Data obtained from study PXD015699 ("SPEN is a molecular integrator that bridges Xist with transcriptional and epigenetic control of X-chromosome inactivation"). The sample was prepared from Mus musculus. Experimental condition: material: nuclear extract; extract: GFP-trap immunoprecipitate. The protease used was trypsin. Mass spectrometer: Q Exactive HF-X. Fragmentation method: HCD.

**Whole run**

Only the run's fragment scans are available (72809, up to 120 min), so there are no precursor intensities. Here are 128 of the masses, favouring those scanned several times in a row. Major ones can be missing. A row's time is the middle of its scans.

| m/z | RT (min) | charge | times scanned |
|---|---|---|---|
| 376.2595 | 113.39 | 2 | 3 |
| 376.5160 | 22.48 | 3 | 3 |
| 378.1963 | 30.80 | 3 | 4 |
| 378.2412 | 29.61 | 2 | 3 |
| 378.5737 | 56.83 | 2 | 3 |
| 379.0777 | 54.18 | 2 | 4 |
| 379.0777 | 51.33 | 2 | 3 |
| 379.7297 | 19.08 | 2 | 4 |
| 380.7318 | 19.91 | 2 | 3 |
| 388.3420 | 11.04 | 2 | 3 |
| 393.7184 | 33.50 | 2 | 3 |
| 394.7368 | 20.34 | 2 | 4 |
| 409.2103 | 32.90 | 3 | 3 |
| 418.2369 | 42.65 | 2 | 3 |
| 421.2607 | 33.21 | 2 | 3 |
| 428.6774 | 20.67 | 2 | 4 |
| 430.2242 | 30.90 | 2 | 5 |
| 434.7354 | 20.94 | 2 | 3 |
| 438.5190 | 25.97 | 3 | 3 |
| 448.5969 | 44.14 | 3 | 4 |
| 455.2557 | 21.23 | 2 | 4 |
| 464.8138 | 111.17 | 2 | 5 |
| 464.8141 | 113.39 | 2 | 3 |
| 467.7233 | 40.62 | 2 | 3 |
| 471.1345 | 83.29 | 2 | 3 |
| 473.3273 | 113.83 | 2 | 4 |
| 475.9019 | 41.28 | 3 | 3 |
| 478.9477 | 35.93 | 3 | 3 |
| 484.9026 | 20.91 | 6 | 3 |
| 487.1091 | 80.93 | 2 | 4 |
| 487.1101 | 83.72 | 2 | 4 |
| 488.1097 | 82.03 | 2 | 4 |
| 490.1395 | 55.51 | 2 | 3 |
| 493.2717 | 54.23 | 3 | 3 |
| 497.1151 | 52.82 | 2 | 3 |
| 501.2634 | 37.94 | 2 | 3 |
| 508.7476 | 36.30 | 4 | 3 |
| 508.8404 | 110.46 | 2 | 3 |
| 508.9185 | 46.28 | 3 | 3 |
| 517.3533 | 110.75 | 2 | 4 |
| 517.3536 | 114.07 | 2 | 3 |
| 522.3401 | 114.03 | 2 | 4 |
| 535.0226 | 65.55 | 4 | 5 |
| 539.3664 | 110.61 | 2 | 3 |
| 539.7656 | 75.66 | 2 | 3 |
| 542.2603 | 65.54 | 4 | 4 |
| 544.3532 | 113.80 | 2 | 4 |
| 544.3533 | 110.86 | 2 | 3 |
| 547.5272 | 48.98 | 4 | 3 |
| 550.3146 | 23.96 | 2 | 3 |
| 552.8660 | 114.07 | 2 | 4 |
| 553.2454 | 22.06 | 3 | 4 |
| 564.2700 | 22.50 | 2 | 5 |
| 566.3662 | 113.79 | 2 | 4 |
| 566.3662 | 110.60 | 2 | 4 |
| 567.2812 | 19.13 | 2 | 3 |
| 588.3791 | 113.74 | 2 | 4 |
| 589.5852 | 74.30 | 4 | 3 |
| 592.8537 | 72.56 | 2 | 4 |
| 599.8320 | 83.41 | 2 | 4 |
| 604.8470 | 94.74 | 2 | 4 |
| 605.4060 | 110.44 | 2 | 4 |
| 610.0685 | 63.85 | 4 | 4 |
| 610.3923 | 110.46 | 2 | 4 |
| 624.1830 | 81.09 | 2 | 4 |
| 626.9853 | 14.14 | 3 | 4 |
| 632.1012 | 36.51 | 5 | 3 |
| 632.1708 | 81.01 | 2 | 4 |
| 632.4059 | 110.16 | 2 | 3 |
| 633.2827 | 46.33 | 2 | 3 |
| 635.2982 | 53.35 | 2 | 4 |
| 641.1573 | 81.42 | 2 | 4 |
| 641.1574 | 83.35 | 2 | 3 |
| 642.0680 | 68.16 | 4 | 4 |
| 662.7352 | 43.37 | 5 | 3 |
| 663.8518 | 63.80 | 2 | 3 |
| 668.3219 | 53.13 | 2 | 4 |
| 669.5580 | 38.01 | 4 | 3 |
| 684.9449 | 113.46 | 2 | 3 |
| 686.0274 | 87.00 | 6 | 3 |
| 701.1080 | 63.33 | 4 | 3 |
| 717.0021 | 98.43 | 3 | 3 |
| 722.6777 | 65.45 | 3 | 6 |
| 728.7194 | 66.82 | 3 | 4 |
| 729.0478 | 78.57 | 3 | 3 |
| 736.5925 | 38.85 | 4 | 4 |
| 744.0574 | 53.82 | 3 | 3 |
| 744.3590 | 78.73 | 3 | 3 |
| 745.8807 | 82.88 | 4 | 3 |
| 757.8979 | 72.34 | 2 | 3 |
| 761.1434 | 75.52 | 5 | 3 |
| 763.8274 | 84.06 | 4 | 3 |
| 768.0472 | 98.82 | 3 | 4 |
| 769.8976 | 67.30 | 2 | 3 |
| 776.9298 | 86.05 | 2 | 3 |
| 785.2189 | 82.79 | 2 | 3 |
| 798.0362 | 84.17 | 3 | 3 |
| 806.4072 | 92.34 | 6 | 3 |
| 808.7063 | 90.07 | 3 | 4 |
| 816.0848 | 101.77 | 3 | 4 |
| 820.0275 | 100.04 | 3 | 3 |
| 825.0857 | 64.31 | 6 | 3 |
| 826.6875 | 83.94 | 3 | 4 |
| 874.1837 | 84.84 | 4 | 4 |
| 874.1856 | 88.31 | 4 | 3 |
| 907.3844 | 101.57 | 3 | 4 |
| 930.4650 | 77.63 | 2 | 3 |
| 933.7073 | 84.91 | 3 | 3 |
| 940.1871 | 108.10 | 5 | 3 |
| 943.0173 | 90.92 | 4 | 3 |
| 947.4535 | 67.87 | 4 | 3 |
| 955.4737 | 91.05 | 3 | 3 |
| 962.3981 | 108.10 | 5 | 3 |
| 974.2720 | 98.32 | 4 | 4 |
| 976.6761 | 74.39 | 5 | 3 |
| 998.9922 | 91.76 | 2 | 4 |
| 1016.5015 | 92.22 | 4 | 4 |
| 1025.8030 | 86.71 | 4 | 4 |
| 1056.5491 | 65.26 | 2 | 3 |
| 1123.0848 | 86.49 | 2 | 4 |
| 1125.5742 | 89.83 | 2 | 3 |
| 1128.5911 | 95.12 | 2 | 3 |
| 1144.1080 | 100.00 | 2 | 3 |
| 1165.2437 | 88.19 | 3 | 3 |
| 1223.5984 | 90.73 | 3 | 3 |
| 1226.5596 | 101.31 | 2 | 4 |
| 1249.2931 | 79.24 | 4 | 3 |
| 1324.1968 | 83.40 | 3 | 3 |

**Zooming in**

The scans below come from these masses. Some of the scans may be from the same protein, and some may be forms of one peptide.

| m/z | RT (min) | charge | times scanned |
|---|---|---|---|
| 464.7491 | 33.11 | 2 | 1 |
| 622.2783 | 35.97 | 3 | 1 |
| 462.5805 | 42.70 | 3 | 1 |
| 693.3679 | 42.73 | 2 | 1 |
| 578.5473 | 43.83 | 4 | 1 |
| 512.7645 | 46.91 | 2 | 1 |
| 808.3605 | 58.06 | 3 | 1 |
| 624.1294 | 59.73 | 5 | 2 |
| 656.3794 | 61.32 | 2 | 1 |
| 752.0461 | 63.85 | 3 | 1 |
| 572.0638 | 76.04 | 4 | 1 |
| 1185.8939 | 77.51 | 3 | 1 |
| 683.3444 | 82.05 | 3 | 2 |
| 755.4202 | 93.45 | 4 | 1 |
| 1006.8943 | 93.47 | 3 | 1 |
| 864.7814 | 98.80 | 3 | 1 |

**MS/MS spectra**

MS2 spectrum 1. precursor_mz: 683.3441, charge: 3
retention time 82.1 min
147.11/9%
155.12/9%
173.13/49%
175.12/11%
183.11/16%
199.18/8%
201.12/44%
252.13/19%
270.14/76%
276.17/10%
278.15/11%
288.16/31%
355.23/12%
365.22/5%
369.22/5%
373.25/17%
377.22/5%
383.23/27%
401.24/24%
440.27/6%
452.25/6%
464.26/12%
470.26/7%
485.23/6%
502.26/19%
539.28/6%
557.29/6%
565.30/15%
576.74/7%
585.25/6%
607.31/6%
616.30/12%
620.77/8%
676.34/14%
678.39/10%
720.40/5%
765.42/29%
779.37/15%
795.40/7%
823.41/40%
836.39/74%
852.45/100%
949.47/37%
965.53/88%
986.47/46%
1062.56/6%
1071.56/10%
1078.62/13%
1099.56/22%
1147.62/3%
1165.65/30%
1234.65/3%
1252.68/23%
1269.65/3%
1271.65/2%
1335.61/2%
Possible peptides:
* ARVDSFFYILGYNPETR (0.99)
Peak assignments: {"175.12": "y1", "276.17": "y2", "485.23": "y4-NH3", "502.26": "y4", "616.30": "y5", "676.34": "b6", "779.37": "y6", "823.41": "b7", "836.39": "y7", "949.47": "y8", "986.47": "b8", "1062.56": "y9", "1071.56": "a9", "1099.56": "b9", "1269.65": "b11"}
Further peaks fit a co-eluting peptide: ISSILSSLTSVMK, 2+, precursor 683.38. Ions: y1 147.11, b2 201.12, y2 278.15, b3 288.16, y3 377.22, b4 401.24, y4 464.26, y5 565.30, y6 678.39, y7 765.42, y8 852.45, y9 965.53, y10 1078.62, y11 1165.65, y12 1252.68

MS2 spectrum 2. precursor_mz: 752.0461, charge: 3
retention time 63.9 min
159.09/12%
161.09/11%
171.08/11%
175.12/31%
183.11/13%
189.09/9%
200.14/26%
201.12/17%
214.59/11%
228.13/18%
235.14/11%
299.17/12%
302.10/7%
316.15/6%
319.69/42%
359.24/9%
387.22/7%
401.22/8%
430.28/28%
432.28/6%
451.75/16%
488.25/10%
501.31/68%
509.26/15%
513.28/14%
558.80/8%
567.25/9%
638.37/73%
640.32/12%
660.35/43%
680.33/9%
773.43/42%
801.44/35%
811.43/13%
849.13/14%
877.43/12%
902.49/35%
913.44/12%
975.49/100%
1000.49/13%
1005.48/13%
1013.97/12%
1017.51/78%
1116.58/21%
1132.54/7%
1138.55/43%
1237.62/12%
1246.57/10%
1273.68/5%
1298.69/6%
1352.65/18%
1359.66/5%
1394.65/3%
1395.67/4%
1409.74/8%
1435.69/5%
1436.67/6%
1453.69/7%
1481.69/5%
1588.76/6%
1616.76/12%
Possible peptides:
* NRELFISDYVDTYHAAALR (0.99)
Peak assignments: {"175.12": "y1", "183.11": "internal IS-H2O", "201.12": "internal IS", "316.15": "internal ISD", "319.69": "y6 2+", "359.24": "y3", "387.22": "b6 2+", "401.22": "y7 2+", "430.28": "y4", "451.75": "y8 2+", "488.25": "b8 2+", "501.31": "y5", "509.26": "y9 2+", "513.28": "b4", "558.80": "y10 2+", "638.37": "y6", "640.32": "y11 2+", "660.35": "b5", "773.43": "b6", "801.44": "y7", "902.49": "y8", "975.49": "b8", "1000.49": "y9-NH3", "1017.51": "y9", "1116.58": "y10", "1138.55": "b9", "1237.62": "b10", "1352.65": "b11", "1435.69": "b12-H2O", "1436.67": "b12-NH3", "1453.69": "b12", "1481.69": "y13", "1588.76": "a13", "1616.76": "b13"}

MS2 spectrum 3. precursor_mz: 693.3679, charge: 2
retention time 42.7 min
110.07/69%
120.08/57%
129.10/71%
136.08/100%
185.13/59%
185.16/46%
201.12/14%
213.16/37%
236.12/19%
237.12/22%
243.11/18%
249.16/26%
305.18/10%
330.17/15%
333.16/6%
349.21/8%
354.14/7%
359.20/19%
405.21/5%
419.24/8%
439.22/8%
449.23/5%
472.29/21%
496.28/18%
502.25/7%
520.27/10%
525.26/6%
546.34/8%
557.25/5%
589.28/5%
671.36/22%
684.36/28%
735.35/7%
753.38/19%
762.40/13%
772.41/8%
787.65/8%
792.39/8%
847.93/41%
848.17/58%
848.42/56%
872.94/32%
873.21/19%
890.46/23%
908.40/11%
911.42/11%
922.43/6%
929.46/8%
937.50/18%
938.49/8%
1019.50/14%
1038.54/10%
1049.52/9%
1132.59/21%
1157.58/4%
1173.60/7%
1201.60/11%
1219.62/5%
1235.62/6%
Possible peptides:
* SR(+10.01)LEQEIATYR(+10.01) (0.99)
Peak assignments: {"136.08": "Imm-Y", "185.13": "y1", "237.12": "b2-NH3", "496.28": "b4", "520.27": "y4", "684.36": "prec-H2O 2+", "753.38": "b6", "762.40": "y6", "890.46": "y7", "937.50": "b8", "1019.50": "y8", "1038.54": "b9", "1132.59": "y9", "1201.60": "b10"}

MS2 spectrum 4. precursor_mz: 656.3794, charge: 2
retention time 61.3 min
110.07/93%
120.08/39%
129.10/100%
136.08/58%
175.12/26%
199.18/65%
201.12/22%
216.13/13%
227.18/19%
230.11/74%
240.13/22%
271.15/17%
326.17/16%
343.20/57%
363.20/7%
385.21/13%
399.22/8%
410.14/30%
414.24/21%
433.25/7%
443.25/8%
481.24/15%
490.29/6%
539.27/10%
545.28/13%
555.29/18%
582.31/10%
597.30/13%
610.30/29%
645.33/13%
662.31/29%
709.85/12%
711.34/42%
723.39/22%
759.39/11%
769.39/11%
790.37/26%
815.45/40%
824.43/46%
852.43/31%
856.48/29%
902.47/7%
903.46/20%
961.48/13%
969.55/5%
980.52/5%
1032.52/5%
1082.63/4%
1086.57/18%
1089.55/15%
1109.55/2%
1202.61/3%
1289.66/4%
Possible peptides:
* TQLLPTSKPVDL (0.70)
* another sequence or form (0.30)
Peak assignments: {"230.11": "b2", "326.17": "b3-NH3", "343.20": "b3", "443.25": "y4", "856.48": "y8", "969.55": "y9"}
Further peaks fit a co-eluting peptide: NRPGNALEKEVESIGAHLNAYSTR, 4+, precursor 657.34. Ions: y1 175.12, b2 271.15, y3 363.20, b5 539.27, y5 597.30, b6 610.30, y6 711.34, b7 723.39, y7 824.43, b8 852.43, y8 961.48, y10 1089.55, y12 1289.66

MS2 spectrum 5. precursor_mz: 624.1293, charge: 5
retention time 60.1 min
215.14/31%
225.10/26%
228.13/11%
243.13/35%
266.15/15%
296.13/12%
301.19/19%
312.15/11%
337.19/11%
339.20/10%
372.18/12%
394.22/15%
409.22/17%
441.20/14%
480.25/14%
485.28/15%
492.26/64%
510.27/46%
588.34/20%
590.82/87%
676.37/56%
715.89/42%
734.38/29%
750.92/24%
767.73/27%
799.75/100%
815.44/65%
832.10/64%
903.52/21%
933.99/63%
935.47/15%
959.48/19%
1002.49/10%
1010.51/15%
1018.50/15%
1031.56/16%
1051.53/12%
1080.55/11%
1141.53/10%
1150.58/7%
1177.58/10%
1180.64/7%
Possible peptides:
* HSALTIPPAAGPHPFASFHPGLNPLERER (0.90)
Peak assignments: {"215.14": "internal LT", "225.10": "b2", "228.13": "internal LN", "243.13": "internal LE", "266.15": "internal PPA", "296.13": "b3", "337.19": "internal PPAA", "394.22": "y10 3+", "409.22": "b4", "492.26": "b5-H2O", "510.27": "b5", "590.82": "y10 2+", "799.75": "y22 3+", "832.10": "y23 3+", "933.99": "y16 2+", "1180.64": "y10"}

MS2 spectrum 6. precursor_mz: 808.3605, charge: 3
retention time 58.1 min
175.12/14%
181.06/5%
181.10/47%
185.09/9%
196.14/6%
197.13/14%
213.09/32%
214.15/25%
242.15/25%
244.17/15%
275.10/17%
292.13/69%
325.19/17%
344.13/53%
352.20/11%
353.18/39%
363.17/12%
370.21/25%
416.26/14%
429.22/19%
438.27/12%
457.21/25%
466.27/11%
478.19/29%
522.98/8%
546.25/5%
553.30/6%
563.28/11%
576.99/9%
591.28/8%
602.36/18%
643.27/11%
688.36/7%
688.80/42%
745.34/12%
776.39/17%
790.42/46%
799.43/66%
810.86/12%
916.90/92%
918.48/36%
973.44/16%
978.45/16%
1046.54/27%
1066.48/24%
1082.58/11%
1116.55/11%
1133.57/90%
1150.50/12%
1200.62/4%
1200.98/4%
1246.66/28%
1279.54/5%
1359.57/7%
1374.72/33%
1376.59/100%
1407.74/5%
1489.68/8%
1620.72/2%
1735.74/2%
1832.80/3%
Possible peptides:
* YQADIPDMLPEGDSDEREQSK (0.99)
Peak assignments: {"275.10": "b2-NH3", "292.13": "b2", "344.13": "internal PDM", "363.17": "b3", "457.21": "internal IPDM", "478.19": "b4", "563.28": "a5", "591.28": "b5", "688.80": "y12 2+", "745.34": "y13 2+", "776.39": "y6", "810.86": "y14 2+", "916.90": "y16 2+", "973.44": "y17 2+", "978.45": "y8", "1066.48": "y19 2+", "1150.50": "y10", "1279.54": "y11", "1359.57": "y12-NH3", "1376.59": "y12", "1489.68": "y13", "1620.72": "y14", "1735.74": "y15", "1832.80": "y16"}

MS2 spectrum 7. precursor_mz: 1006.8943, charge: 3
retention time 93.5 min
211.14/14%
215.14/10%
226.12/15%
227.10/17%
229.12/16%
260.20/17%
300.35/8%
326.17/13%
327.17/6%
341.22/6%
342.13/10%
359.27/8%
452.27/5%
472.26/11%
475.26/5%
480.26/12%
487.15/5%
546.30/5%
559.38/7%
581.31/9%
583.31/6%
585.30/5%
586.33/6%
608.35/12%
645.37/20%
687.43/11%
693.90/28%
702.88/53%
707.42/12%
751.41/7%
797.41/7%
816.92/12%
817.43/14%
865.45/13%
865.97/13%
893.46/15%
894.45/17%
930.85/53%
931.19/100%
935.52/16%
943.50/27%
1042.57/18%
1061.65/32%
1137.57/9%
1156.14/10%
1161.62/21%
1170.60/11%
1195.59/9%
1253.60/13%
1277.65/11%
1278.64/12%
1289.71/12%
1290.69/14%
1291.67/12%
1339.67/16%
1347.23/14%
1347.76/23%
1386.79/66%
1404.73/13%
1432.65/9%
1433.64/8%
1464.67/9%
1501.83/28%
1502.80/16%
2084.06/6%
Possible peptides:
* DIPPWVKVPEDLKDPEVFQVQSLVLK (0.98)
Peak assignments: {"229.12": "b2", "260.20": "y2", "326.17": "b3", "342.13": "internal PED", "359.27": "y3", "480.26": "internal PPWV", "559.38": "y5", "581.31": "b10 2+", "608.35": "internal PPWVK", "645.37": "y11 2+", "687.43": "y6", "693.90": "y12 2+", "707.42": "internal PPWVKV", "751.41": "y13 2+", "816.92": "b14 2+", "817.43": "b14 2+ M+1", "865.45": "b15 2+", "930.85": "y24 3+", "931.19": "y24 3+ M+1", "935.52": "b8", "1042.57": "y18 2+", "1061.65": "y9", "1156.14": "y20 2+", "1161.62": "b10", "1289.71": "y22-H2O 2+", "1347.23": "y23 2+", "1386.79": "y12", "1501.83": "y13"}

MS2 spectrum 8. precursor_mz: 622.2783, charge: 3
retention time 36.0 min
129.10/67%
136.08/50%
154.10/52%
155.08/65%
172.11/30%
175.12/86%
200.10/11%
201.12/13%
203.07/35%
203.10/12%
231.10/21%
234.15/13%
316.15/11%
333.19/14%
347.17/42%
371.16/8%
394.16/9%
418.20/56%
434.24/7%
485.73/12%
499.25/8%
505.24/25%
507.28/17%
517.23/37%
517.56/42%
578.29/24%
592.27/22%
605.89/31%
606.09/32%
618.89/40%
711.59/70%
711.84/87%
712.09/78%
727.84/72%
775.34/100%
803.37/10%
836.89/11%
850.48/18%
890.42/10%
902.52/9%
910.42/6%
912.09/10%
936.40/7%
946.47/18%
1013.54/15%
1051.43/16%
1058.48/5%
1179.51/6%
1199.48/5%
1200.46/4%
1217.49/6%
Possible peptides:
* SDLPGSEKDNEDGSTWK (0.99)
Peak assignments: {"129.10": "y1-H2O", "203.07": "b2", "316.15": "b3", "333.19": "y2", "347.17": "y6 2+", "434.24": "y3", "517.23": "y14 3+", "517.56": "y14 3+ M+1", "578.29": "y5", "775.34": "y14 2+", "936.40": "y8", "1051.43": "y9", "1179.51": "y10"}

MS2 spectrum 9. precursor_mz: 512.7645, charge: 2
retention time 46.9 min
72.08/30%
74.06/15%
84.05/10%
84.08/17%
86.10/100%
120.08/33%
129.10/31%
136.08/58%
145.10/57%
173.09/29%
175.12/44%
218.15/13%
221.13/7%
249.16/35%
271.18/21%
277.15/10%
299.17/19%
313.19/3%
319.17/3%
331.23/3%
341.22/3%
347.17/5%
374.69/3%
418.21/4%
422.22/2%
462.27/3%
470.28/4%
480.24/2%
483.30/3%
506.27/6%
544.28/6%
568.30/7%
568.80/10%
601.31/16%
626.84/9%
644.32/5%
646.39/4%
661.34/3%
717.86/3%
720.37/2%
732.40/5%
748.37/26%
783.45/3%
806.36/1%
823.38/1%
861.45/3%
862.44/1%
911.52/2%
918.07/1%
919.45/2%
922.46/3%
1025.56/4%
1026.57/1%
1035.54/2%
Possible peptides:
* YLFGPQGSR (0.99)
Peak assignments: {"84.05": "Imm-Q-NH3", "86.10": "Imm-L/I", "120.08": "Imm-F", "136.08": "Imm-Y", "175.12": "y1", "249.16": "a2", "277.15": "b2", "319.17": "y3", "374.69": "y7 2+", "544.28": "y5", "601.31": "y6", "748.37": "y7", "861.45": "y8"}
Further peaks fit a co-eluting peptide: TAIVQNQHLAMLAK, 3+, precursor 513.29. Ions: b2 173.09, y2 218.15, y3 331.23, y4 462.27, y6 646.39, y7 783.45, y8 911.52, y9 1025.56

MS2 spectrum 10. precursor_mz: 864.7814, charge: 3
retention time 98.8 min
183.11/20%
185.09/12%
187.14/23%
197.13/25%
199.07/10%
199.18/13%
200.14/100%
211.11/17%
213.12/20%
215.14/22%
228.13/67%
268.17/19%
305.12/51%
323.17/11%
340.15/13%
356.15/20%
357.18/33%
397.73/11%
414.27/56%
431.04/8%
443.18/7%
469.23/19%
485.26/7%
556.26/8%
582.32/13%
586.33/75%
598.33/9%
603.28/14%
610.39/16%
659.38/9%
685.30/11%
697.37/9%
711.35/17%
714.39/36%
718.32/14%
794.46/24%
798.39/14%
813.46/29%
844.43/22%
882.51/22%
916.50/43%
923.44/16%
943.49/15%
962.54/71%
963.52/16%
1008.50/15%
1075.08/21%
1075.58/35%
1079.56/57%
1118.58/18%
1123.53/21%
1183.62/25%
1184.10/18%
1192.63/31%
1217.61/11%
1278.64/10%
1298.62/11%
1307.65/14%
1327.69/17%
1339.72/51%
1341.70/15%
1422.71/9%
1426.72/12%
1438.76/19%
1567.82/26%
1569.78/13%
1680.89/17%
Possible peptides:
* NLESPEELIEVFIYGSQNNKIR (0.90)
Peak assignments: {"200.14": "a2", "211.11": "b2-NH3", "228.13": "b2", "340.15": "b3-NH3", "356.15": "internal PEE", "357.18": "b3", "443.18": "internal ESPE", "469.23": "internal PEEL", "485.26": "internal EELI", "582.32": "internal PEELI", "916.50": "y8", "1008.50": "b9-NH3", "1075.08": "y18 2+", "1075.58": "y18 2+ M+1", "1079.56": "y9", "1118.58": "y19 2+", "1192.63": "y10", "1339.72": "y11", "1438.76": "y12", "1567.82": "y13", "1680.89": "y14"}

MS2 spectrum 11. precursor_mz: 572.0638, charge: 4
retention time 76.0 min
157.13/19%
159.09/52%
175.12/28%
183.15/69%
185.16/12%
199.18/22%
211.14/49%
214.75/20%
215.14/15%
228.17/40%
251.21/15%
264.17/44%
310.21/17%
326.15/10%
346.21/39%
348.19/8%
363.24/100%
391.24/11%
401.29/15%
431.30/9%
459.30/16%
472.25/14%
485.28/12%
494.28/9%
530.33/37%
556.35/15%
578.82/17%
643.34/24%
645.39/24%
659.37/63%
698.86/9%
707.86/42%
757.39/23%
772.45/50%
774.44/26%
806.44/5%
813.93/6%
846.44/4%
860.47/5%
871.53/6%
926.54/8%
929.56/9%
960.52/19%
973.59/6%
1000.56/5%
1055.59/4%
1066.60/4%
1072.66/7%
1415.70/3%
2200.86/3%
Possible peptides:
* KRKDVDLATEEEVLEELLR (0.99)
Peak assignments: {"175.12": "y1", "401.29": "y3", "530.33": "y4", "578.82": "b10 2+", "643.34": "b11 2+", "659.37": "y5", "698.86": "b12-H2O 2+", "707.86": "b12 2+", "757.39": "b13 2+", "772.45": "y6", "813.93": "b14 2+", "871.53": "y7", "926.54": "b8", "1000.56": "y8"}

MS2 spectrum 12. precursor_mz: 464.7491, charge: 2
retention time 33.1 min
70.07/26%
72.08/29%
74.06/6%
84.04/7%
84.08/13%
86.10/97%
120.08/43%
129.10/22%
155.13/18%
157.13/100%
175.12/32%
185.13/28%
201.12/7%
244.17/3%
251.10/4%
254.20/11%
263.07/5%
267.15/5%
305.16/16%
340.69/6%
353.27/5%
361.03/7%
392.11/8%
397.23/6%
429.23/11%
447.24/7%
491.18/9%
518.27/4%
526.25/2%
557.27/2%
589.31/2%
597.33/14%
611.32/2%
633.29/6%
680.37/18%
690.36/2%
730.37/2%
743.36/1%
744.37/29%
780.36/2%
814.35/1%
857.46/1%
Possible peptides:
* ALM(+15.99)DEVVK(+8.01) (0.99)
Peak assignments: {"72.08": "Imm-V", "84.04": "Imm-E-H2O", "86.10": "Imm-L/I", "155.13": "y1", "157.13": "a2", "185.13": "b2", "254.20": "y2", "263.07": "internal M(+15.99)D", "353.27": "y3", "392.11": "internal M(+15.99)DE", "397.23": "y7-CH4SO 2+", "429.23": "y7 2+", "491.18": "internal M(+15.99)DEV", "597.33": "y5", "680.37": "y6-CH4SO", "744.37": "y6", "857.46": "y7"}

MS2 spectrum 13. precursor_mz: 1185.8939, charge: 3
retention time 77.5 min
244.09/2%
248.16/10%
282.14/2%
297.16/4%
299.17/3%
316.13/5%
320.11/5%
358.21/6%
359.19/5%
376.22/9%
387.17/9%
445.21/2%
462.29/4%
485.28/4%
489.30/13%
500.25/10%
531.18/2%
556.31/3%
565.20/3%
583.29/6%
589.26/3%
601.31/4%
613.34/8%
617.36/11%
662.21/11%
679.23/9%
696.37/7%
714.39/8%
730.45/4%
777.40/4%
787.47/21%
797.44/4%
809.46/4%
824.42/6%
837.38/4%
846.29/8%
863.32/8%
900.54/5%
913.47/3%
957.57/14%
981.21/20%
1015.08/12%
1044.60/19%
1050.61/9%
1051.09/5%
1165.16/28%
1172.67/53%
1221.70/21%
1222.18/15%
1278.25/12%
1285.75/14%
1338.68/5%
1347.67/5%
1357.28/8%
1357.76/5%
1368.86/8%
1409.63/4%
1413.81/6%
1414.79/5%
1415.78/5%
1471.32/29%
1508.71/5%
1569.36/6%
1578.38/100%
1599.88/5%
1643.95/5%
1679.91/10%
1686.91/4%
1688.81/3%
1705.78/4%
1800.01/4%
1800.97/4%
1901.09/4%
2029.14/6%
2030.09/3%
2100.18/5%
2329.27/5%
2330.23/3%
Possible peptides:
* MGMMNNPSPYGSPYTQNSGQQIGASGLGLQIQTK (0.90)
Peak assignments: {"248.16": "y2", "282.14": "internal PSP", "299.17": "internal QIG", "320.11": "b3", "358.21": "y3-H2O", "359.19": "y3-NH3", "376.22": "y3", "445.21": "internal PSPY", "489.30": "y4", "565.20": "b5", "589.26": "internal PSPYGS", "617.36": "y5", "662.21": "b6-NH3", "679.23": "b6", "730.45": "y6", "787.47": "y7", "846.29": "b8-NH3", "863.32": "b8", "900.54": "y8", "957.57": "y9", "1044.60": "y10", "1172.67": "y12", "1285.75": "y13", "1338.68": "y26-NH3 2+", "1413.81": "y14"}

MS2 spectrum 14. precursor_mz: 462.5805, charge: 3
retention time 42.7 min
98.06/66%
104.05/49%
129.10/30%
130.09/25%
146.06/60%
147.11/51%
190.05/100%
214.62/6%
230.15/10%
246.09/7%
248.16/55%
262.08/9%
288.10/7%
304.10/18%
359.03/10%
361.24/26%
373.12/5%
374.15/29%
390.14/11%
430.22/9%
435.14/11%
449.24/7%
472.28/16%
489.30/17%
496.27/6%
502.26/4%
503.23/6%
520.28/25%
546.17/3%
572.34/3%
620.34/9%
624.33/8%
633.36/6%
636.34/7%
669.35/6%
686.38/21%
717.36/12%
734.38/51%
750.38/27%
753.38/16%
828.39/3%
Same neutral mass as scan 3, in a different charge state and at about the same time. Recurring here: scan 3's b4, b6 and y4.
Possible peptides:
* SR(+10.01)LEQEIATYR(+10.01) (0.75)
* another sequence or form (0.25)
Peak assignments: {"449.24": "y3", "496.27": "b4", "520.28": "y4", "624.33": "b5", "633.36": "y5", "753.38": "b6"}

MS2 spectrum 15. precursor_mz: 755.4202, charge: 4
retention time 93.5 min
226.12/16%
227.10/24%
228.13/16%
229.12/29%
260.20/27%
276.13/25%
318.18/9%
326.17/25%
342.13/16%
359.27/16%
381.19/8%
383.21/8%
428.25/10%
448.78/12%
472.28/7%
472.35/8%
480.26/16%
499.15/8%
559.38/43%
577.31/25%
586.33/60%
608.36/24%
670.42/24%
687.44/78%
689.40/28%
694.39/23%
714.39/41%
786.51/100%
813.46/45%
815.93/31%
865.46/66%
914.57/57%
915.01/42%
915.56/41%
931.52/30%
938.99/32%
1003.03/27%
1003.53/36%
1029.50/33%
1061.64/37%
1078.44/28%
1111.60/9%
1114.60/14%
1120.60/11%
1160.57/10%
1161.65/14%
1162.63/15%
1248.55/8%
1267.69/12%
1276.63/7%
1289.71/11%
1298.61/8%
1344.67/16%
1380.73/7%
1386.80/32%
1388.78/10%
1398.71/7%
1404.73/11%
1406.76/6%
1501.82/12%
The same neutral mass as scan 7, in a different charge state and at about the same time. Shared peaks include that scan's b15 2+, y2, y3, y5, y6, y9, y12 and y13.
Possible peptides:
* DIPPWVKVPEDLKDPEVFQVQSLVLK (0.99)
Peak assignments: {"227.10": "internal PE", "228.13": "internal QV", "229.12": "b2", "260.20": "y2", "276.13": "internal FQ", "326.17": "b3", "342.13": "internal PED", "359.27": "y3", "381.19": "internal PPW", "383.21": "internal PWV", "428.25": "internal VQSL", "448.78": "y8-H2O 2+", "472.35": "y4", "480.26": "internal PPWV", "559.38": "y5", "577.31": "b15 3+", "608.36": "internal PPWVK", "670.42": "y6-NH3", "687.44": "y6", "786.51": "y7", "865.46": "b15 2+", "914.57": "y8", "1061.64": "y9", "1289.71": "y22-H2O 2+", "1386.80": "y12", "1501.82": "y13"}

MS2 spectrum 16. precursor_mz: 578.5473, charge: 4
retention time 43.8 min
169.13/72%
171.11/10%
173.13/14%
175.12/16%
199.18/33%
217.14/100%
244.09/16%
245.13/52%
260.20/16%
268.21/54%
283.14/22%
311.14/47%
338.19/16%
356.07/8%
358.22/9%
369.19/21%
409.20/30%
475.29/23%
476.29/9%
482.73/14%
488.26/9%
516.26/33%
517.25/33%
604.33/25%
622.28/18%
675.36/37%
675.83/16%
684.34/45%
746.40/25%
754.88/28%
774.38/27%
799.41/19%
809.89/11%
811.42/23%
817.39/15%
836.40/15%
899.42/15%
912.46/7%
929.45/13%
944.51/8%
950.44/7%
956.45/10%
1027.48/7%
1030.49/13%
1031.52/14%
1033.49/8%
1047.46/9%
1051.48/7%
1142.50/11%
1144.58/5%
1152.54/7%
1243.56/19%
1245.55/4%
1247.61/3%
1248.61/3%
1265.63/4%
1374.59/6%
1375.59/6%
Possible peptides:
* RDPFQESGLHLSPTAAEAKEK (0.90)
Peak assignments: {"338.19": "y6 2+", "369.19": "b3", "475.29": "y4", "488.26": "a4", "516.26": "b4", "604.33": "y5", "675.36": "y6", "675.83": "b12-NH3 2+", "684.34": "b12 2+", "746.40": "y7", "774.38": "b14-H2O 2+", "809.89": "b15-H2O 2+", "899.42": "b8-H2O", "944.51": "y9", "1030.49": "b9", "1031.52": "y10"}

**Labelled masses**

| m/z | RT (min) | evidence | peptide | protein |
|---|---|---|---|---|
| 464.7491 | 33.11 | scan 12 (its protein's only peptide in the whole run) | ALM(+15.99)DEVVK(+8.01) | Pgk2 (rests on one peptide) |
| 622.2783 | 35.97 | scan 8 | SDLPGSEKDNEDGSTWK | Nherf2 |
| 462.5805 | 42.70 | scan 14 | SR(+10.01)LEQEIATYR(+10.01) (uncertain) | - |
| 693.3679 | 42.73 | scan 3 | SR(+10.01)LEQEIATYR(+10.01) | - |
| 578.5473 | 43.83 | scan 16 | RDPFQESGLHLSPTAAEAKEK | Nherf2 |
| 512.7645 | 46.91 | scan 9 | YLFGPQGSR | Dppa5a (or a close relative) |
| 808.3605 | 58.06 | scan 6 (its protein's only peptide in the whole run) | YQADIPDMLPEGDSDEREQSK | Mta3 (rests on one peptide) |
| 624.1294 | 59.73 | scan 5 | HSALTIPPAAGPHPFASFHPGLNPLERER | Rere |
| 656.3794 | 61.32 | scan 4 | TQLLPTSKPVDL (uncertain) | Arhgap11a, if the peptide is right |
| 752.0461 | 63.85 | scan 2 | NRELFISDYVDTYHAAALR | Rere |
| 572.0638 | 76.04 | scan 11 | KRKDVDLATEEEVLEELLR | Nbn |
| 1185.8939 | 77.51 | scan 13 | MGMMNNPSPYGSPYTQNSGQQIGASGLGLQIQTK | Ep300 |
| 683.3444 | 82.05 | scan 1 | ARVDSFFYILGYNPETR | Rere |
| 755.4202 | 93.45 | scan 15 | DIPPWVKVPEDLKDPEVFQVQSLVLK | Dppa5a |
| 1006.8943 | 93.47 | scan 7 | DIPPWVKVPEDLKDPEVFQVQSLVLK | Dppa5a |
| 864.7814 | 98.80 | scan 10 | NLESPEELIEVFIYGSQNNKIR | Dppa5a |

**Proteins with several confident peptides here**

- Scans 1, 2 and 5: 3 peptides of Arginine-glutamic acid dipeptide repeats protein (Rere, Q80TZ9). These scans cover residues 224-242, 261-277 and 1342-1370 of its 1558 residues.
- Scans 7, 9, 10 and 15: 3 peptides of Developmental pluripotency-associated protein 5A (Dppa5a, Q9CQS7). These scans cover residues 10-44 and 60-81 of its 118 residues. 1 of the peptides could also come from a close relative.
- Scans 8 and 16: 2 peptides of Na(+)/H(+) exchange regulatory cofactor NHE-RF2 (Nherf2, Q9JHL1). These scans cover residues 275-312 of its 337 residues.